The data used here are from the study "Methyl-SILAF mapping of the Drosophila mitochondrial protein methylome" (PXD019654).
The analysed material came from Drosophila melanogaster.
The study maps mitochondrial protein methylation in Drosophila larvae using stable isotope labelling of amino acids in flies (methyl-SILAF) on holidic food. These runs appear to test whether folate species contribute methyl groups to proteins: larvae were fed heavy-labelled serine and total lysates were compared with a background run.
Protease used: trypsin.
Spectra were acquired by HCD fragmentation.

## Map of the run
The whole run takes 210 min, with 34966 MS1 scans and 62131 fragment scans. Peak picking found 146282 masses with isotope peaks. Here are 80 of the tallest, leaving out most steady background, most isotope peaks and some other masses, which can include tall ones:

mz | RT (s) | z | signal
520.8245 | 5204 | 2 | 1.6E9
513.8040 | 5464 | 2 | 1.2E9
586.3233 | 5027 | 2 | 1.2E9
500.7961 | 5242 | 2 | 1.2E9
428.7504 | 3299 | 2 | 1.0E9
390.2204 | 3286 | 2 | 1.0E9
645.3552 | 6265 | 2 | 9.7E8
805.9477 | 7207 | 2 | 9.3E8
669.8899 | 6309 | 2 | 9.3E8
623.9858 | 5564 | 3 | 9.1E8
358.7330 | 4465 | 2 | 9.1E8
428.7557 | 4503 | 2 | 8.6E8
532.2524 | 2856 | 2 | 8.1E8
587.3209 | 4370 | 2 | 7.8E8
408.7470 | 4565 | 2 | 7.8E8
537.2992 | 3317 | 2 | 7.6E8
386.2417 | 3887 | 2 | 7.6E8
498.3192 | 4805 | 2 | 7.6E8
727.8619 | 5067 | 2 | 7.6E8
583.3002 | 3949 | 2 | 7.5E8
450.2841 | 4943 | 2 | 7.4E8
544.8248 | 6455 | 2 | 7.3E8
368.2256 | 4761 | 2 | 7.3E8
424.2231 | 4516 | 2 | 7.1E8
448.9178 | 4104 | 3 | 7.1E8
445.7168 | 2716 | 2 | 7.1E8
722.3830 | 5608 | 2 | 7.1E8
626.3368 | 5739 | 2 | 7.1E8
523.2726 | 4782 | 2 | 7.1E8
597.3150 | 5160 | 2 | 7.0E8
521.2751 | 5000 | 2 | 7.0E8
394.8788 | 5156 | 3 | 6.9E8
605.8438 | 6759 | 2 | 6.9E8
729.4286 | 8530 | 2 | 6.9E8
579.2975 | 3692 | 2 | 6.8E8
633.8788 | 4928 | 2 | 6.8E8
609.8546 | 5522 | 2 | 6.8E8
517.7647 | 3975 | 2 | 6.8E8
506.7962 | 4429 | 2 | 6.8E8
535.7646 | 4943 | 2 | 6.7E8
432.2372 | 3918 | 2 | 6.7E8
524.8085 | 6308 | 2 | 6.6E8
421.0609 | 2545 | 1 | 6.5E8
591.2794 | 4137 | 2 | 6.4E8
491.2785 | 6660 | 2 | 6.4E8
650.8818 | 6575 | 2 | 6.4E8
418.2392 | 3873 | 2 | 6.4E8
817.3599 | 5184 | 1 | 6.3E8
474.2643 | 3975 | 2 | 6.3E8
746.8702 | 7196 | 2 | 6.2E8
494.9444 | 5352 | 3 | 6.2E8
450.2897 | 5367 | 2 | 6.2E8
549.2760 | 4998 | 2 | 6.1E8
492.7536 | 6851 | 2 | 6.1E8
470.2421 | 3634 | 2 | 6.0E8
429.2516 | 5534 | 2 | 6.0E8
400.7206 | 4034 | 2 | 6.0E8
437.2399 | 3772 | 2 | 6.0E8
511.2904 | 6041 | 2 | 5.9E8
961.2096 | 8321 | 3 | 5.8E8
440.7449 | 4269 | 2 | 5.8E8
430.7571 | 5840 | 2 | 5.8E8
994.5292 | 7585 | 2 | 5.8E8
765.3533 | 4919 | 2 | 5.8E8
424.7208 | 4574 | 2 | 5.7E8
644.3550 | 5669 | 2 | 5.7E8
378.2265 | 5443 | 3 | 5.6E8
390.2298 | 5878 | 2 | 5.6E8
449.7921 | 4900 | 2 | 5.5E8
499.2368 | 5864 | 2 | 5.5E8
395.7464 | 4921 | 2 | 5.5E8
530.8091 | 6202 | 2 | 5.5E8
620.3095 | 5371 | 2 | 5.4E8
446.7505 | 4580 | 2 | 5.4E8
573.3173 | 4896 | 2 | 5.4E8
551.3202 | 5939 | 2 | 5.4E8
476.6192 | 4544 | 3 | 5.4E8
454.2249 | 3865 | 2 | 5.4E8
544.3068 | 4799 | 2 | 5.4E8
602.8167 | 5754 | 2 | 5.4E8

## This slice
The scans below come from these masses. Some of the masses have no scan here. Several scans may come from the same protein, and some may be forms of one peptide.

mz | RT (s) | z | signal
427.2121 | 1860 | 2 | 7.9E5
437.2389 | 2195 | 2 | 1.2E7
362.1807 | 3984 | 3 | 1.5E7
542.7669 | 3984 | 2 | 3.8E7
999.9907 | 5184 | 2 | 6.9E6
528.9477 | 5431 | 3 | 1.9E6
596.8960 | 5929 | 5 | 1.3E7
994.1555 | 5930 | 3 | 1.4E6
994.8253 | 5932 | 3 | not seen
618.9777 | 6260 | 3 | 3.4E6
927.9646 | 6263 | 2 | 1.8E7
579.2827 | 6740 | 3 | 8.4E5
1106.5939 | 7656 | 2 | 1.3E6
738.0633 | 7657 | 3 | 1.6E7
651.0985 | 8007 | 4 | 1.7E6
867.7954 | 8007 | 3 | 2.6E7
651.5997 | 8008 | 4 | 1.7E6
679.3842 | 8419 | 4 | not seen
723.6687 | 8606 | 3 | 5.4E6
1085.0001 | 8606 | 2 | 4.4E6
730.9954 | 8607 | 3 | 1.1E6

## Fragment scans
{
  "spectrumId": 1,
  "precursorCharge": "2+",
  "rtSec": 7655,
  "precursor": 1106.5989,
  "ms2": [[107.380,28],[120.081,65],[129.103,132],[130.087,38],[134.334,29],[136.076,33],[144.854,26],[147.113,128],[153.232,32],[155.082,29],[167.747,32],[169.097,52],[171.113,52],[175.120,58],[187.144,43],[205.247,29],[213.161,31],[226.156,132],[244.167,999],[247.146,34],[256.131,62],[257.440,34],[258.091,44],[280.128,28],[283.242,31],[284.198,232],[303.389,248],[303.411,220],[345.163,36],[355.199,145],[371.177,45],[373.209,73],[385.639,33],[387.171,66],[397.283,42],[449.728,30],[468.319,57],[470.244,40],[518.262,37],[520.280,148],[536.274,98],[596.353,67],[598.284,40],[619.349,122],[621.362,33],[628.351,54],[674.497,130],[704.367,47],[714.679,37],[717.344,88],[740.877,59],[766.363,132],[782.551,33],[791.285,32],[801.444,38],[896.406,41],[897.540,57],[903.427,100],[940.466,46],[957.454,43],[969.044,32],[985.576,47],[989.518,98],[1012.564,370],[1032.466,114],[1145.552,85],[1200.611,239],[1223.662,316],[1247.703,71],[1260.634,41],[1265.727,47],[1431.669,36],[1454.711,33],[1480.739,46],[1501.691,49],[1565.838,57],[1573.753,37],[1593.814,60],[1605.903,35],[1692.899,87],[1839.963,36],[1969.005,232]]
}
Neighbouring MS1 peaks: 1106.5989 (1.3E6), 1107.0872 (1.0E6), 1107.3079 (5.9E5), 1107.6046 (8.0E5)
Best match: GLILAC(+57.02)IRDPNPC(+57.02)IVFEPK
Assignment confidence: very likely
Fragment annotation:
244.17  y2
1012.56  b9
1223.66  b11
1200.61  y10
284.20  b3
1969.01  b17
520.28  y4
355.20  y3-H2O
226.16  y2-H2O
129.10  y1-H2O
147.11  y1
619.35  y5
989.52  y8
1692.90  b15
373.21  y3
120.08  imm F
1593.81  b14
740.88  b13++
897.54  b8
468.32  b5
1565.84  a14
628.35  b6
171.11  b2
1480.74  b13
371.18  int PC(+57.02)I
258.09  int PC(+57.02)
397.28  b4
470.24  int PC(+57.02)IV
130.09  y1-NH3
345.16  int LAC(+57.02)
1839.96  b16
247.15  int VF
1454.71  y12-NH3
213.16  int IV

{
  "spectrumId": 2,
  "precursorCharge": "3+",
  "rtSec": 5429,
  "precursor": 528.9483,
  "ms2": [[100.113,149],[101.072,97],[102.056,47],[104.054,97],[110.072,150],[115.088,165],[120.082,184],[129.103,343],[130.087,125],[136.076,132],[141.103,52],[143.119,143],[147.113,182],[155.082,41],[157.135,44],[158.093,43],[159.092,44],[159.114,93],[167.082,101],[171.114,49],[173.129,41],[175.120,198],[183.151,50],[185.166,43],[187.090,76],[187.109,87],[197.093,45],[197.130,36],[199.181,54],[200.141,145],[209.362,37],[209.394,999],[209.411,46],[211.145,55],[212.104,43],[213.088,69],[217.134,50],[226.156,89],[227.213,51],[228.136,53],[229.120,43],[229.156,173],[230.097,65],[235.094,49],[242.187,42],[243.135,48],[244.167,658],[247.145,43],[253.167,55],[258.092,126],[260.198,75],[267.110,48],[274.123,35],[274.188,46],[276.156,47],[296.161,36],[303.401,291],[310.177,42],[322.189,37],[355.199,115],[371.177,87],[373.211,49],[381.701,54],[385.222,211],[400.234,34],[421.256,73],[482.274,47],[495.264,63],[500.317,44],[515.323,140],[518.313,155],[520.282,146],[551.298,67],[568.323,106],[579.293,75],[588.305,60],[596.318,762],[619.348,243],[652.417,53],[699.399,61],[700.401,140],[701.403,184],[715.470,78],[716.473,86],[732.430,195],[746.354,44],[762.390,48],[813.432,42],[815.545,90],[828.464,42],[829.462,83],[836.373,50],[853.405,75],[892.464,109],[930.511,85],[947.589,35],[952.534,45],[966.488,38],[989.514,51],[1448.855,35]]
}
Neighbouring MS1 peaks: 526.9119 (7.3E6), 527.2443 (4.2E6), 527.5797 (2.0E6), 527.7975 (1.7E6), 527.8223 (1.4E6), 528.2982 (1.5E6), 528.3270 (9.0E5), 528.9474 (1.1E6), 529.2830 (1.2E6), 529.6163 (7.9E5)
Compared with scan 1, this peptide measures about 627.36 Da lighter. Recurring here: scan 1's y1, y2, y3, y4, y5 and y8.
Best match: IRDPNPC(+57.02)IVFEPK
Assignment confidence: near certain
Fragment annotation:
596.32  b5
244.17  y2
129.10  y1-H2O
619.35  y5
385.22  b3
732.43  y6
120.08  imm F
147.11  y1
520.28  y4
130.09  y1-NH3
355.20  y3-H2O
892.46  y7
568.32  a5
226.16  y2-H2O
371.18  int PC(+57.02)I
187.11  y3++
853.41  b7
579.29  b5-NH3
495.26  y8++
253.17  b2-NH3
989.51  y8
836.37  b7-NH3
373.21  y3
102.06  imm E
482.27  b4
746.35  int PC(+57.02)IVFE
310.18  y5++
966.49  b8

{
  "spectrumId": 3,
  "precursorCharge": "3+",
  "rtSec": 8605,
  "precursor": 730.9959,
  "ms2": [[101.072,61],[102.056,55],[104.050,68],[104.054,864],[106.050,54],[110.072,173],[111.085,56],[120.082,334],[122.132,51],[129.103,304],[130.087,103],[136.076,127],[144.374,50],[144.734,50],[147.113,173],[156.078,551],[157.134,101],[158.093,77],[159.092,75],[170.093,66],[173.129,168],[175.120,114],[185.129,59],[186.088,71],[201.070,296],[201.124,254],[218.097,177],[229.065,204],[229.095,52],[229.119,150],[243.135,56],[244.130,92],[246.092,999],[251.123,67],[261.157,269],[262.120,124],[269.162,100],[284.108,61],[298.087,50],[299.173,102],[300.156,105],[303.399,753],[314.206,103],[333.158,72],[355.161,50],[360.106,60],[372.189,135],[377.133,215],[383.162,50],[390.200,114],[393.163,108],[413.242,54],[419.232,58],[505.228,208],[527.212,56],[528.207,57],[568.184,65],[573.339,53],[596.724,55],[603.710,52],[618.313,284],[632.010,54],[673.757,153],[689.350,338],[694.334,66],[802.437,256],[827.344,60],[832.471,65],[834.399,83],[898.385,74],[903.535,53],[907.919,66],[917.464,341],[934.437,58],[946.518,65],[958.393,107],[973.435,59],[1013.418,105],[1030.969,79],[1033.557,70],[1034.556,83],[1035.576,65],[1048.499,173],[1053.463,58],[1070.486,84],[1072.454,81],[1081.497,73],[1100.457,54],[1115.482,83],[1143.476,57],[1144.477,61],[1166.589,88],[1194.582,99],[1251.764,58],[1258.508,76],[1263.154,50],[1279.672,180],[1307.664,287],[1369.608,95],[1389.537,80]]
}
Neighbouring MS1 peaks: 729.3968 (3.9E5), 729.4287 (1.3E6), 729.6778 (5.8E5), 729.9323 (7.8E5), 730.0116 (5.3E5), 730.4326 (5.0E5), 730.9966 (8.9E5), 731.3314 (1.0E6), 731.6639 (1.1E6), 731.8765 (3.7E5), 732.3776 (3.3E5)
Best match: no reliable match

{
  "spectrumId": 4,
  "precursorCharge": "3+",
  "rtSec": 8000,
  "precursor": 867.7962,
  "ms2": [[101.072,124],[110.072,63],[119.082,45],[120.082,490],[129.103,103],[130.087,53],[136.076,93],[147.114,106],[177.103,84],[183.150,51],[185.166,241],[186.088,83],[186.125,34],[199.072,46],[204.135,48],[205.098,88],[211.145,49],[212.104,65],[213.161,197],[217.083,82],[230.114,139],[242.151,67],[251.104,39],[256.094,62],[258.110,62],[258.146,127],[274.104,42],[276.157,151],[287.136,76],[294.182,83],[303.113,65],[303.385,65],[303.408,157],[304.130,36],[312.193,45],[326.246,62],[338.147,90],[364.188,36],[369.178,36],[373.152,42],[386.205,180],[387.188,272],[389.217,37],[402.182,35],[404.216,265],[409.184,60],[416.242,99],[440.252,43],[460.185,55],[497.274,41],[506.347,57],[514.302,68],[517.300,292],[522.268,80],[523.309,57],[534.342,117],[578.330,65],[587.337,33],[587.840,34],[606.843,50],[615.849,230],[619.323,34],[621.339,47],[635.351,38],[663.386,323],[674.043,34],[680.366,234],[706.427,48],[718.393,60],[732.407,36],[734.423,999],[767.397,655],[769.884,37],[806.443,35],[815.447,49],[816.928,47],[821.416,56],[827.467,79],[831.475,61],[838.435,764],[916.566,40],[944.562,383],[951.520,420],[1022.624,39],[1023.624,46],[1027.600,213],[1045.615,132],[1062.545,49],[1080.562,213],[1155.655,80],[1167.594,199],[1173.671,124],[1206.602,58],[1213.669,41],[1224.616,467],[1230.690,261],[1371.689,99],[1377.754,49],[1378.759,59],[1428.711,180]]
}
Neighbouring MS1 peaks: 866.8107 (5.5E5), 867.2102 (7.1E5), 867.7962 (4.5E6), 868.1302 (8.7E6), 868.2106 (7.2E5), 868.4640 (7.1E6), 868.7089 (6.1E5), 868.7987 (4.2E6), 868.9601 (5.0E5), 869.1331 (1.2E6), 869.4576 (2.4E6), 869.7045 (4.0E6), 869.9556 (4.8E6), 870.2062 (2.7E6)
Best match: VIIAHEAPLTQGFGSELASYIQEK
Assignment confidence: near certain
Fragment annotation:
734.42  b7
838.44  y7
767.40  y6
120.08  imm F
1224.62  y11
951.52  y8
944.56  b9
663.39  b6
517.30  y4
387.19  y3-NH3
404.22  y3
1230.69  b12
185.17  a2
680.37  y5
615.85  b12++
1027.60  b10-H2O
1080.56  y9
1167.59  y10
213.16  b2
1428.71  y13
386.21  y3-H2O
276.16  y2
230.11  int TQ
1045.62  b10
258.15  y2-H2O
1173.67  b11
101.07  imm Q
534.34  b5
147.11  y1
129.10  y1-H2O
1371.69  y12
416.24  b8++
136.08  imm Y
338.15  int AHE
205.10  int GF
177.10  int GF-CO
294.18  int PLT-H2O
186.09  int QG
217.08  int SE
1155.66  b11-H2O
287.14  int TQG
514.30  b10-H2O++
242.15  int IQ
578.33  b11-H2O++
212.10  int TQ-H2O
110.07  imm H
256.09  int GSE-H2O
258.11  int QE
326.25  b3
831.48  b8
409.18  int AHEA
1378.76  b13 M+1
1206.60  y11-H2O
506.35  a5
523.31  b10++
821.42  y7-NH3
130.09  y1-NH3
183.15  int PL-CO
606.84  b12-H2O++
1377.75  b13
211.15  int PL
1062.55  y9-H2O
706.43  a7
816.93  b16-H2O++
199.07  int SE-H2O
312.19  int PLT
440.25  int PLTQ
274.10  int GSE
1213.67  b12-NH3
497.27  int PLTQG
916.57  a9
251.10  int SY
769.88  y14-H2O++
364.19  int SYI
587.84  b11++ M+1
587.34  b11++

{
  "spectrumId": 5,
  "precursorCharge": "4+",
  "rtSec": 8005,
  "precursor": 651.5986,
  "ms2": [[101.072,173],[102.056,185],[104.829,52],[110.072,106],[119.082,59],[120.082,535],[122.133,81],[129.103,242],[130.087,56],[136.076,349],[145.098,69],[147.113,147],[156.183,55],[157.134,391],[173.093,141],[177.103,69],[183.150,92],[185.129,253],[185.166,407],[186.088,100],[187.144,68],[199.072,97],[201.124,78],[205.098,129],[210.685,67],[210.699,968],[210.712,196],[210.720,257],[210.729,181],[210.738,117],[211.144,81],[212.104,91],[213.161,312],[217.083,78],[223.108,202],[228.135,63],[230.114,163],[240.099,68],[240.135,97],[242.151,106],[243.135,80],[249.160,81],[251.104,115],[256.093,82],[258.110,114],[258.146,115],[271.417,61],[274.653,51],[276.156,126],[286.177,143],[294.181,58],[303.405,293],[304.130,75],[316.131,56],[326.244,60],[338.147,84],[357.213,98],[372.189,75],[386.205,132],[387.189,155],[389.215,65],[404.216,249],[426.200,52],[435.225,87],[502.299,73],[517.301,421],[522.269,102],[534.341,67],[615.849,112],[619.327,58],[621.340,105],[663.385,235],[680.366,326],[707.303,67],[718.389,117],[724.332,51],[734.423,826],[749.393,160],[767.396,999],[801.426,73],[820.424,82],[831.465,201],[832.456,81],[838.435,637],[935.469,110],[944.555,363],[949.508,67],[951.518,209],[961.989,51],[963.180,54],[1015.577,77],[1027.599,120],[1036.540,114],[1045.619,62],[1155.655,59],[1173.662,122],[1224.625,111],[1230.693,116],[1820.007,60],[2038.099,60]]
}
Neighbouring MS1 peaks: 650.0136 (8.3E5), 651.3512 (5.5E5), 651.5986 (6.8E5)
Best match: VIIAHEAPLTQGFGSELASYIQEK as its M+2 isotope
Assignment confidence: near certain
Fragment annotation:
767.40  y6
734.42  b7
838.44  y7
120.08  imm F
517.30  y4
185.17  a2
157.13  int IA-CO
944.56  b9
136.08  imm Y
680.37  y5
213.16  b2
185.13  int IA
404.22  y3
129.10  y1-H2O
663.39  b6
951.52  y8
223.11  int SY-CO
102.06  imm E
101.07  imm Q
230.11  int TQ
749.39  y6-H2O
387.19  y3-NH3
147.11  y1
386.21  y3-H2O
205.10  int GF
276.16  y2
1173.66  b11
1027.60  b10-H2O
1230.69  b12
258.15  y2-H2O
251.10  int SY
258.11  int QE
615.85  b12++
1224.63  y11
242.15  int IQ
110.07  imm H
186.09  int QG
199.07  int SE-H2O
183.15  int PL-CO
212.10  int TQ-H2O
435.23  int LASY
338.15  int AHE
820.42  y7-H2O
211.14  int PL
243.14  int EL
217.08  int SE
177.10  int GF-CO
240.10  int QE-H2O
534.34  b5
326.24  b3
1155.66  b11-H2O
130.09  y1-NH3

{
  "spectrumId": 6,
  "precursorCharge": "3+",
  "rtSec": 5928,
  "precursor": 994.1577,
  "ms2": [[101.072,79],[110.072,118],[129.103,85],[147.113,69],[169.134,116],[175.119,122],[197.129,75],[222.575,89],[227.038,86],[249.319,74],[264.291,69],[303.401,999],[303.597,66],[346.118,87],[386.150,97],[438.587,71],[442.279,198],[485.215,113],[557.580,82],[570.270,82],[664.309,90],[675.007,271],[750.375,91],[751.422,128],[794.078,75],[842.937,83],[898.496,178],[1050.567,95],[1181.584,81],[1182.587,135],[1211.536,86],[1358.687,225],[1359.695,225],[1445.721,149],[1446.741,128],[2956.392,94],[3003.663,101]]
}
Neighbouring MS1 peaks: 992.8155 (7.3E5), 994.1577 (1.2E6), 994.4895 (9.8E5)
Best match: VPC(+57.02)GAVGHGALYHSQSPEAYFAHTPGLR as its M+1 isotope
Assignment confidence: very likely
Fragment annotation:
1359.70  y12 M+1
1358.69  y12
442.28  y4
898.50  y8
1445.72  y13
1182.59  b12
751.42  y7
175.12  y1
110.07  imm H
169.13  a2
485.22  b5
386.15  int PC(+57.02)GA
101.07  imm Q
197.13  b2

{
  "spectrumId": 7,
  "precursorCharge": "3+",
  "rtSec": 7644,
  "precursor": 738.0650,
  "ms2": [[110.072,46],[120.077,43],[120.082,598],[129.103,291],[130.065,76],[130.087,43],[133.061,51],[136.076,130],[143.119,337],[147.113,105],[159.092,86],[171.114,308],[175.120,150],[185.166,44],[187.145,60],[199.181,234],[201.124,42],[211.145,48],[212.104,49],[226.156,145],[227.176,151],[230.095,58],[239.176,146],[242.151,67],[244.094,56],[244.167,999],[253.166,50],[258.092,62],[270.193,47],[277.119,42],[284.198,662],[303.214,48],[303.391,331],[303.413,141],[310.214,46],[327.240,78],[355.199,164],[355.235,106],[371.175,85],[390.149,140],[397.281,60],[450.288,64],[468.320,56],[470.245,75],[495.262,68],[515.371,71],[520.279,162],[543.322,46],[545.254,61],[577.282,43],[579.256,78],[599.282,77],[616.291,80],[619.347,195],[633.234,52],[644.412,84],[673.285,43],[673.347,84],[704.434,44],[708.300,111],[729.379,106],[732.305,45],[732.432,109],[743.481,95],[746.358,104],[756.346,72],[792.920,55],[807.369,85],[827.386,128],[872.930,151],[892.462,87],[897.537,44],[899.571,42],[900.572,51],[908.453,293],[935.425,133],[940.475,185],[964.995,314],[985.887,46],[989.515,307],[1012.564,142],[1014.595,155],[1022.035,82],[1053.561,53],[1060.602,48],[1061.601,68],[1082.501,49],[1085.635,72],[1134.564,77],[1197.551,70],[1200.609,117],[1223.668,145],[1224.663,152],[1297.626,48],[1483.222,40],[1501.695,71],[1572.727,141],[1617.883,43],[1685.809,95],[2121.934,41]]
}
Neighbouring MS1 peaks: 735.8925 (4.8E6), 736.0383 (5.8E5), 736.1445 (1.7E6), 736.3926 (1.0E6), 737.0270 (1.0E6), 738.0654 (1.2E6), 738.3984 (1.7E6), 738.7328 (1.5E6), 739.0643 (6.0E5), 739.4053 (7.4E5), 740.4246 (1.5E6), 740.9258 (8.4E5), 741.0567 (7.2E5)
The same neutral mass as scan 1, in a different charge state and at about the same time. Recurring here: scan 1's b9, b11, y1, y2, y4, y5, y8 and y10.
Best match: GLILAC(+57.02)IRDPNPC(+57.02)IVFEPK
Assignment confidence: near certain
Fragment annotation:
244.17  y2
284.20  b3
120.08  imm F
143.12  a2
965.00  y16++
171.11  b2
989.52  y8
908.45  y15++
129.10  y1-H2O
199.18  int LI-CO
619.35  y5
355.20  y3-H2O
520.28  y4
1224.66  b11 M+1
872.93  y14++
227.18  int LI
226.16  y2-H2O
1223.67  b11
1012.56  b9
1200.61  y10
732.43  y6
147.11  y1
746.36  int PC(+57.02)IVFE
892.46  y7
371.18  int PC(+57.02)I
470.25  int PC(+57.02)IV
495.26  y8++
258.09  int PC(+57.02)
545.25  int C(+57.02)IRD
397.28  b4
230.10  int PC(+57.02)-CO
468.32  b5
792.92  y13++
212.10  int PN
1297.63  y11-H2O
270.19  int IR
897.54  b8
130.09  y1-NH3
277.12  int FE

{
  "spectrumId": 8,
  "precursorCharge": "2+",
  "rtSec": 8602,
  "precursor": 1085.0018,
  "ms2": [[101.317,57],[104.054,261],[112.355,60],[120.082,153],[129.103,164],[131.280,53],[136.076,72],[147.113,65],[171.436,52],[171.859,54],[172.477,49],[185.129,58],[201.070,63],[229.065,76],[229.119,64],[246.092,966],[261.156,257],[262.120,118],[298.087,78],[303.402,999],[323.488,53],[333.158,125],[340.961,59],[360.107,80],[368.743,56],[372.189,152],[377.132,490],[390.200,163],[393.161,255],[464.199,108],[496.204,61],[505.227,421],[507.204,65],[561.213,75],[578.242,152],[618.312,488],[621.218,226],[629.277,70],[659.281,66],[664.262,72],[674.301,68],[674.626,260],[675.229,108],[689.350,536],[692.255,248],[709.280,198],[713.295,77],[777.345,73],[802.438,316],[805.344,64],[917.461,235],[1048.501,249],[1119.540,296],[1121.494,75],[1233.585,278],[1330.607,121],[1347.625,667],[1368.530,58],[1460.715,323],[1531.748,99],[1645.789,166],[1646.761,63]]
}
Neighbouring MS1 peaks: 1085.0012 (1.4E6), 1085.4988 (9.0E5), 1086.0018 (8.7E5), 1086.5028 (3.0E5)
Best match: MNMFNAINNAMDLALDENK
Assignment confidence: near certain
Fragment annotation:
246.09  b2
1347.63  y12
689.35  y6
377.13  b3
618.31  y5
505.23  y4
1460.72  y13
802.44  y7
1119.54  y10
1233.59  y11
104.05  imm M
261.16  y2
393.16  int NMF
1048.50  y9
692.26  b6-NH3
917.46  y8
621.22  b5-NH3
709.28  b6
1645.79  y15
129.10  y1-H2O
390.20  y3
120.08  imm F
372.19  y3-H2O
333.16  int FNA
1330.61  y12-NH3
262.12  int FN
464.20  int MFNA
1531.75  y14
360.11  b3-NH3
229.07  b2-NH3
1121.49  b10
507.20  int NMFN
147.11  y1
805.34  b7-NH3
229.12  int DL
1646.76  b15-H2O
185.13  int AI

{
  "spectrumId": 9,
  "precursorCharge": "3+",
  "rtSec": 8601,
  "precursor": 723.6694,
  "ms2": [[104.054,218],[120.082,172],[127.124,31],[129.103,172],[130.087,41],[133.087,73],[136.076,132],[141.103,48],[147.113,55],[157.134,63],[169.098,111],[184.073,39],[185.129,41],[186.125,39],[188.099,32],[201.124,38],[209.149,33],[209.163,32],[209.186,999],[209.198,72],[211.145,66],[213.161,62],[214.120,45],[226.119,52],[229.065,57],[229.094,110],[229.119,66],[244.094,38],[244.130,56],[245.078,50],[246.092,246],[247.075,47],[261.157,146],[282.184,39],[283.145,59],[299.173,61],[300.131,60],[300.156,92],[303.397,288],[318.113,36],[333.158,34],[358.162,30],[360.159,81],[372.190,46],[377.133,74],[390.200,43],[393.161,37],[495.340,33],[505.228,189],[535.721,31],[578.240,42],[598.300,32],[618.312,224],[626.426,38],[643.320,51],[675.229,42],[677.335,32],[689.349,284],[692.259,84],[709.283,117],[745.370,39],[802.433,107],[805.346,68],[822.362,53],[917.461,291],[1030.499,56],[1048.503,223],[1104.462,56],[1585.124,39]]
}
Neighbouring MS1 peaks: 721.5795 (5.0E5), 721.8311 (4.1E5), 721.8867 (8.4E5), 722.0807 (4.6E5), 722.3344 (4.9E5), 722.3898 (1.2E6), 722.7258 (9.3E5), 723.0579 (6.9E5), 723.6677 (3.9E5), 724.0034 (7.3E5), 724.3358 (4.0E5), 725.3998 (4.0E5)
Same neutral mass as scan 8, at another charge and at about the same time. Recurring here: scan 8's y2, y3, y4, y5, y6, y7, y8 and y9.
Best match: MNMFNAINNAMDLALDENK
Assignment confidence: near certain
Fragment annotation:
917.46  y8
689.35  y6
246.09  b2
618.31  y5
1048.50  y9
104.05  imm M
505.23  y4
129.10  y1-H2O
120.08  imm F
261.16  y2
709.28  b6
229.09  int NN
802.43  y7
300.16  int DLA
692.26  b6-NH3
360.16  int MDL
377.13  b3
805.35  b7-NH3
229.12  int DL
157.13  int AI-CO
299.17  int NAI
300.13  int NNA
229.07  b2-NH3
1030.50  y9-H2O
244.13  y2-NH3
1104.46  b10-NH3
147.11  y1
822.36  b7
245.08  int DE
247.08  int MD
372.19  y3-H2O
390.20  y3
130.09  y1-NH3
185.13  int AI
201.12  int DL-CO
244.09  int EN
393.16  int NMF
318.11  int AMD
333.16  int FNA
358.16  int LDE

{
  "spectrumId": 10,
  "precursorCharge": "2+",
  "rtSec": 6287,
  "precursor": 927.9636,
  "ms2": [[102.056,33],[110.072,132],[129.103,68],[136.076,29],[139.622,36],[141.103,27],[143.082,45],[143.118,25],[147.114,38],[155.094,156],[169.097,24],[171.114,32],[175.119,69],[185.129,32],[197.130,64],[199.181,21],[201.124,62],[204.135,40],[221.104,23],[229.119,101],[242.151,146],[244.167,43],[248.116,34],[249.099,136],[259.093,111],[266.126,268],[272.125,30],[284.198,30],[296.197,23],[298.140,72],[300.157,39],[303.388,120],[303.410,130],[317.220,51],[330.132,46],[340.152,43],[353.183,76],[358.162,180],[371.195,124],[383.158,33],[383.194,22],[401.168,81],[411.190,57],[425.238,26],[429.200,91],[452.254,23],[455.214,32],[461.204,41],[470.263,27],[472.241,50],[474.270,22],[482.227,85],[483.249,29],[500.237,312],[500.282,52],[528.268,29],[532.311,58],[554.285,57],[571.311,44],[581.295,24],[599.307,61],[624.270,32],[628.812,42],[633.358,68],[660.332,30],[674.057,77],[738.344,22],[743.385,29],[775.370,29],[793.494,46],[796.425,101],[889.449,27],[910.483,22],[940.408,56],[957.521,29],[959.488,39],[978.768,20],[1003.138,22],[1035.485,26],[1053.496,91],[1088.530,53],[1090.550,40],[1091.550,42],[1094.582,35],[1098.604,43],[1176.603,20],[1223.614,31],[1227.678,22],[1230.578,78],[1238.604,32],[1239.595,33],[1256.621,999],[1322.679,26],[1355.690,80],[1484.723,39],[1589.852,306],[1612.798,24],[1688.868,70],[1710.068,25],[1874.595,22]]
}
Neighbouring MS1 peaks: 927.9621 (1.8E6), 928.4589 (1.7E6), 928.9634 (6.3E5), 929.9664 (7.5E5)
Best match: AAVEEVPAEYYTSQLGK
Assignment confidence: near certain
Fragment annotation:
1256.62  y11
500.24  b5
358.16  int VEE
242.15  b3
371.20  b4
796.43  y7
429.20  int AVEE
482.23  b5-H2O
1355.69  y12
353.18  b4-H2O
298.14  int PAE
129.10  y1-H2O
633.36  y6
599.31  b6
532.31  y5
1088.53  y9
317.22  y3
472.24  a5
143.08  b2
571.31  a6
340.15  int VEE-H2O
628.81  y11++
461.20  int PAEY
204.14  y2
959.49  y8
300.16  int AVE
1484.72  y13
147.11  y1
1239.60  y11-NH3
102.06  imm E
624.27  int PAEYY
1238.60  y11-H2O
455.21  int EEVP
136.08  imm Y
581.30  b6-H2O

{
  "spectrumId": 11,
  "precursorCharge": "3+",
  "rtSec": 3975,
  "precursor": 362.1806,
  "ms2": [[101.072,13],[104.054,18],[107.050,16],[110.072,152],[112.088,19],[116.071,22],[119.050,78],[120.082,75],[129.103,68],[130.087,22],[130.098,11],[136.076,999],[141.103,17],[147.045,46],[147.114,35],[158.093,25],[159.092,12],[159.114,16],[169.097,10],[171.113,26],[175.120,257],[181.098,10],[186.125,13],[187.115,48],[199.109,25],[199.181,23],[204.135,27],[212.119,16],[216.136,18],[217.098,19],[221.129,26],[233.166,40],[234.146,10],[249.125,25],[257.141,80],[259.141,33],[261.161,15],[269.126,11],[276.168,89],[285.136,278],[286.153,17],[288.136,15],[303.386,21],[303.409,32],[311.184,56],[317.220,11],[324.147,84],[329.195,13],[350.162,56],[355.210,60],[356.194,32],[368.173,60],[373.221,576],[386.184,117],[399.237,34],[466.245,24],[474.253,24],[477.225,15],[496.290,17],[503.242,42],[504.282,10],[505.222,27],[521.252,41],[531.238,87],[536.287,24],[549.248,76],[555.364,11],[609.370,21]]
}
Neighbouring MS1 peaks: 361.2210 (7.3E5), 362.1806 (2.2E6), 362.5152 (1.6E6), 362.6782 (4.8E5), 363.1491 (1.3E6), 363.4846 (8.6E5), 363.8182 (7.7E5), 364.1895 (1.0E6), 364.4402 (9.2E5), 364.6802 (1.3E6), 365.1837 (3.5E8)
Best match: HFTYYPTR
Assignment confidence: near certain
Fragment annotation:
136.08  imm Y
373.22  y3
285.14  b2
175.12  y1
110.07  imm H
386.18  b3
276.17  y2
531.24  b4-H2O
257.14  a2
549.25  b4
120.08  imm F
355.21  y3-H2O
368.17  b3-H2O
187.12  y3++
521.25  a4
259.14  y2-NH3
356.19  y3-NH3
171.11  int PT-CO
221.13  int FT-CO
199.11  int PT
158.09  y1-NH3
249.13  int FT
536.29  y4
112.09  imm R-NH3
181.10  int PT-H2O

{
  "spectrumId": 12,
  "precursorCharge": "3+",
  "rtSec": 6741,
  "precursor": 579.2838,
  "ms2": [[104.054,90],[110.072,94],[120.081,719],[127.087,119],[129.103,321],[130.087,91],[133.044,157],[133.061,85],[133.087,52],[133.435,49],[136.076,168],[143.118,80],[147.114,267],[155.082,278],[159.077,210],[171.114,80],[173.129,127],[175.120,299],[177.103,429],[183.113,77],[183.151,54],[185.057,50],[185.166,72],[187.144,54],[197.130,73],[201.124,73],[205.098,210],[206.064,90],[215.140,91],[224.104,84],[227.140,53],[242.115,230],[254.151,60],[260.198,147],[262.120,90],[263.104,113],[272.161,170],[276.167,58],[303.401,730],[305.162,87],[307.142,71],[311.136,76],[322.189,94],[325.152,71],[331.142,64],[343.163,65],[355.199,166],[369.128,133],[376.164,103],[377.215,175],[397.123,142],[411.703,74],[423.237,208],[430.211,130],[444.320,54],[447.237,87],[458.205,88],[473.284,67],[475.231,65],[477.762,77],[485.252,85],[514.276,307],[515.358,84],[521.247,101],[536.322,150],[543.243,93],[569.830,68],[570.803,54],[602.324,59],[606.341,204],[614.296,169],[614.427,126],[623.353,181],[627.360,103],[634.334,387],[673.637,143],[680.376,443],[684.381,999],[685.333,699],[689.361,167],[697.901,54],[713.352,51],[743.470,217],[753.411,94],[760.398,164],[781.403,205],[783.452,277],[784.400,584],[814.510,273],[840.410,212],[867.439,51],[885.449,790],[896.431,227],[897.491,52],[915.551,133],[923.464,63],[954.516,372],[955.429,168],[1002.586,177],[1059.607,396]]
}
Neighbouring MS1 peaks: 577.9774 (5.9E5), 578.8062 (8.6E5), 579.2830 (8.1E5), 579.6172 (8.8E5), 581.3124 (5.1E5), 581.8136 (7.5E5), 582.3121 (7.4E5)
Best match: YRSGGLFDC(+57.02)GSLTFR
Assignment confidence: near certain
Fragment annotation:
120.08  imm F
680.38  y6
634.33  b6
175.12  y1
896.43  b8
840.41  y7
423.24  y3
781.40  b7
606.34  a6
623.35  y5
955.43  y8
136.08  imm Y
133.04  imm C(cam)
536.32  y4
521.25  b5
322.19  y2
753.41  a7
543.24  y9-NH3++
305.16  y2-NH3
224.10  b4-NH3++
411.70  y7-H2O++

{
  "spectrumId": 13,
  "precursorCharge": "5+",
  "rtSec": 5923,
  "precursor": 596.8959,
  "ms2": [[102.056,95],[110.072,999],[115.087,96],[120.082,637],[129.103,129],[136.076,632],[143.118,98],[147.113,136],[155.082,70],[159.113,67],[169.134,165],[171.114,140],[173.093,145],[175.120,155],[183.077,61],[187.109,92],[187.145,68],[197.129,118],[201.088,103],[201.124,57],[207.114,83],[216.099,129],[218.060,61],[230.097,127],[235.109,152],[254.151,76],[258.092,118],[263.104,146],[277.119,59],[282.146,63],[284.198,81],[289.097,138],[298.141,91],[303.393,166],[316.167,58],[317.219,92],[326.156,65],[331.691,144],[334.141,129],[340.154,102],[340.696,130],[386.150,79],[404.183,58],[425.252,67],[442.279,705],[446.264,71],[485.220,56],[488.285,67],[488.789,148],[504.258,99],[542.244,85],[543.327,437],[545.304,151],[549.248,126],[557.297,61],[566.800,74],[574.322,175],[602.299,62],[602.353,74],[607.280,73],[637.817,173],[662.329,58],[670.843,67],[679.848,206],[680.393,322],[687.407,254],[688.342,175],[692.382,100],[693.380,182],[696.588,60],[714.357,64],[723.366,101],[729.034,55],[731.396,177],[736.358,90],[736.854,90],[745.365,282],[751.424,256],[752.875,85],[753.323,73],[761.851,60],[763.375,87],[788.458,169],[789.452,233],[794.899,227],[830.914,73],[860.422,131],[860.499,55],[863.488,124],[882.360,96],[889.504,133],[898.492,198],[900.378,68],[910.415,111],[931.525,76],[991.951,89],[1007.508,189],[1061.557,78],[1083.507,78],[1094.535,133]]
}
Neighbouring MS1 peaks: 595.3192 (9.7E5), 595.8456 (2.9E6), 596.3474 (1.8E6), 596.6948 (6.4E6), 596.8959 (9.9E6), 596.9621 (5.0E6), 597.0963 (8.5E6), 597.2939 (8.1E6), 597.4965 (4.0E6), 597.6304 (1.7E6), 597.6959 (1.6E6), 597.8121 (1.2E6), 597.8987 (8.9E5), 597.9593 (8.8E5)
Best match: VPC(+57.02)GAVGHGALYHSQSPEAYFAHTPGLR as its M+1 isotope
Assignment confidence: very likely
Fragment annotation:
110.07  imm H
442.28  y4
120.08  imm F
136.08  imm Y
543.33  y5
680.39  y6
751.42  y7
679.85  y12++
898.49  y8
169.13  a2
175.12  y1
331.69  y6-H2O++
289.10  int C(+57.02)GA
340.70  y6++
197.13  b2
723.37  y13++
102.06  imm E
298.14  int PEA
542.24  int PC(+57.02)GAVG
386.15  int PC(+57.02)GA
1061.56  y9
566.80  y10++
830.91  y15++
670.84  y12-H2O++
425.25  y4-NH3
714.36  y13-H2O++
485.22  b5

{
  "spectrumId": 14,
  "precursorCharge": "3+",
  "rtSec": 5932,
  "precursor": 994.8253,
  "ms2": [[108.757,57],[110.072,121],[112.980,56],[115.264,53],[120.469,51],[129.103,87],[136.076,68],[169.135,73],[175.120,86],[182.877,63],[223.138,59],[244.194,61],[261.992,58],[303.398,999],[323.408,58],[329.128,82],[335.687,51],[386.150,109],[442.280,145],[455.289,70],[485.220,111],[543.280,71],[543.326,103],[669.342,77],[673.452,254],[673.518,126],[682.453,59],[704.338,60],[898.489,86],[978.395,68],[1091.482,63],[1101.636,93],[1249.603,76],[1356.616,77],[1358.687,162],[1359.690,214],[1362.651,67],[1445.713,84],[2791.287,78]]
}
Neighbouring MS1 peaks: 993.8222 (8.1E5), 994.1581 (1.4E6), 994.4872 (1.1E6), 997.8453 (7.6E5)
Best match: VPC(+57.02)GAVGHGALYHSQSPEAYFAHTPGLR as its M+3 isotope
Assignment confidence: very likely
Fragment annotation:
1359.69  y12 M+1
1358.69  y12
442.28  y4
110.07  imm H
485.22  b5
386.15  int PC(+57.02)GA
543.33  y5
898.49  y8
175.12  y1
1445.71  y13
169.14  a2
136.08  imm Y

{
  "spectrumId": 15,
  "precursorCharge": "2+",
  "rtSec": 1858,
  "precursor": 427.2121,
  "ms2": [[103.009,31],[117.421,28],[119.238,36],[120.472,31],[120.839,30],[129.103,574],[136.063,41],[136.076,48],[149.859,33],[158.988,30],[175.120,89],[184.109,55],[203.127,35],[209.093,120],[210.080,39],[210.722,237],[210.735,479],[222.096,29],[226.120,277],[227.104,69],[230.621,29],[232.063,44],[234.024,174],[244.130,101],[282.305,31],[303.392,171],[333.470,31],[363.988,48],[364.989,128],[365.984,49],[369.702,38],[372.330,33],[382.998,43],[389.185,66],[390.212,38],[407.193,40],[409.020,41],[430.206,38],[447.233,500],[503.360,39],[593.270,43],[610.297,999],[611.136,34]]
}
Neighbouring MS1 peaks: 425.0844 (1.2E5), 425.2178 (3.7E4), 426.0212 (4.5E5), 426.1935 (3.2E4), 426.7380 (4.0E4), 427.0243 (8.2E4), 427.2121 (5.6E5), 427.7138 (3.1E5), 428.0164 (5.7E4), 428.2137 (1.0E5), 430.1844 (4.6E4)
Best match: DKYGSQR
Assignment confidence: near certain
Fragment annotation:
610.30  y5
447.23  y4
226.12  b2-H2O
244.13  b2
175.12  y1
227.10  b2-NH3
389.19  b3-H2O
136.08  imm Y
593.27  y5-NH3
407.19  b3
430.21  y4-NH3
369.70  y6++
390.21  y3

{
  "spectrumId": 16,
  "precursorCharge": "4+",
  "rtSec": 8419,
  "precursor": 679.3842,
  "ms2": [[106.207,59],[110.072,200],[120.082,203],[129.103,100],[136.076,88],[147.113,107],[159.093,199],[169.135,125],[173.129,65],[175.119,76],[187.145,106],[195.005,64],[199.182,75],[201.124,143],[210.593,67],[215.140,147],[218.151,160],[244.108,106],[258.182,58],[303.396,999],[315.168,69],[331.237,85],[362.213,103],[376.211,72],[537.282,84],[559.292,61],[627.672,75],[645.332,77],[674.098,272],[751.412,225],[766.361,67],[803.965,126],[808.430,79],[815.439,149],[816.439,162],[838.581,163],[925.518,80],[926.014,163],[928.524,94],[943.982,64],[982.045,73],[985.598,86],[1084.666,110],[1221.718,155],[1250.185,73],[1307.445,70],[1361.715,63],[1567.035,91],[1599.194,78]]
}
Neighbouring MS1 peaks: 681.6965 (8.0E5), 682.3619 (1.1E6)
Best match: HGKDVTLIGWGTQVHVLLEVAEIAK as its M+1 isotope
Assignment confidence: very likely
Fragment annotation:
751.41  b7
110.07  imm H
159.09  imm W
926.01  y17++ M+1
218.15  y2
1221.72  y11
815.44  b15++
201.12  y2-NH3
803.97  y15++
1084.67  y10
147.11  y1
129.10  y1-H2O
985.60  y9
331.24  y3
537.28  b5
925.52  y17++
376.21  b7++

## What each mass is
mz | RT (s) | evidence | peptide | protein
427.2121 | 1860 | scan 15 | DKYGSQR | 2-oxoisovalerate dehydrogenase subunit beta, mitochondrial (H0RNB9)
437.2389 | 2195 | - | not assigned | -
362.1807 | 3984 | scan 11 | HFTYYPTR | 2-oxoisovalerate dehydrogenase subunit beta, mitochondrial (H0RNB9)
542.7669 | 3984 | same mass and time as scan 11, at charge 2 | HFTYYPTR | 2-oxoisovalerate dehydrogenase subunit beta, mitochondrial (H0RNB9)
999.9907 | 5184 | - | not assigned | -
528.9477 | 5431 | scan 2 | IRDPNPC(+57.02)IVFEPK | 2-oxoisovalerate dehydrogenase subunit beta, mitochondrial (H0RNB9)
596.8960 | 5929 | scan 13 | VPC(+57.02)GAVGHGALYHSQSPEAYFAHTPGLR as its M+1 isotope | 2-oxoisovalerate dehydrogenase subunit beta, mitochondrial (H0RNB9)
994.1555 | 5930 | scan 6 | VPC(+57.02)GAVGHGALYHSQSPEAYFAHTPGLR as its M+1 isotope | 2-oxoisovalerate dehydrogenase subunit beta, mitochondrial (H0RNB9)
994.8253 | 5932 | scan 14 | VPC(+57.02)GAVGHGALYHSQSPEAYFAHTPGLR as its M+3 isotope | 2-oxoisovalerate dehydrogenase subunit beta, mitochondrial (H0RNB9)
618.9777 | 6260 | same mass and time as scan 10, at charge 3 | AAVEEVPAEYYTSQLGK | 2-oxoisovalerate dehydrogenase subunit beta, mitochondrial (H0RNB9)
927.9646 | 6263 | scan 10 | AAVEEVPAEYYTSQLGK | 2-oxoisovalerate dehydrogenase subunit beta, mitochondrial (H0RNB9)
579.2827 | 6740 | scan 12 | YRSGGLFDC(+57.02)GSLTFR | 2-oxoisovalerate dehydrogenase subunit beta, mitochondrial (H0RNB9)
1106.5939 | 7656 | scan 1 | GLILAC(+57.02)IRDPNPC(+57.02)IVFEPK | 2-oxoisovalerate dehydrogenase subunit beta, mitochondrial (H0RNB9)
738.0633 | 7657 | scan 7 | GLILAC(+57.02)IRDPNPC(+57.02)IVFEPK | 2-oxoisovalerate dehydrogenase subunit beta, mitochondrial (H0RNB9)
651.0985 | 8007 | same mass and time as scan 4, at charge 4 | VIIAHEAPLTQGFGSELASYIQEK | 2-oxoisovalerate dehydrogenase subunit beta, mitochondrial (H0RNB9)
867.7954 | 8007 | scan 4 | VIIAHEAPLTQGFGSELASYIQEK | 2-oxoisovalerate dehydrogenase subunit beta, mitochondrial (H0RNB9)
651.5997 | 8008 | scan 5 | VIIAHEAPLTQGFGSELASYIQEK as its M+2 isotope | 2-oxoisovalerate dehydrogenase subunit beta, mitochondrial (H0RNB9)
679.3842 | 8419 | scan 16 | HGKDVTLIGWGTQVHVLLEVAEIAK as its M+1 isotope | 2-oxoisovalerate dehydrogenase subunit beta, mitochondrial (H0RNB9)
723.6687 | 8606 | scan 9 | MNMFNAINNAMDLALDENK | 2-oxoisovalerate dehydrogenase subunit beta, mitochondrial (H0RNB9)
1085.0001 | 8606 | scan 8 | MNMFNAINNAMDLALDENK | 2-oxoisovalerate dehydrogenase subunit beta, mitochondrial (H0RNB9)
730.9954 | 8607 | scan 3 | not assigned | -

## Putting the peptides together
- Scans 1, 2, 4, 5, 6, 7, 8, 9, 10, 11, 12, 13, 14, 15 and 16: 10 peptides of 2-oxoisovalerate dehydrogenase subunit beta, mitochondrial (CG17691-RE, H0RNB9). These scans cover residues 56-63, 70-88, 111-117, 168-210, 222-240, 245-261, 267-291 and 324-347 of its 391 residues.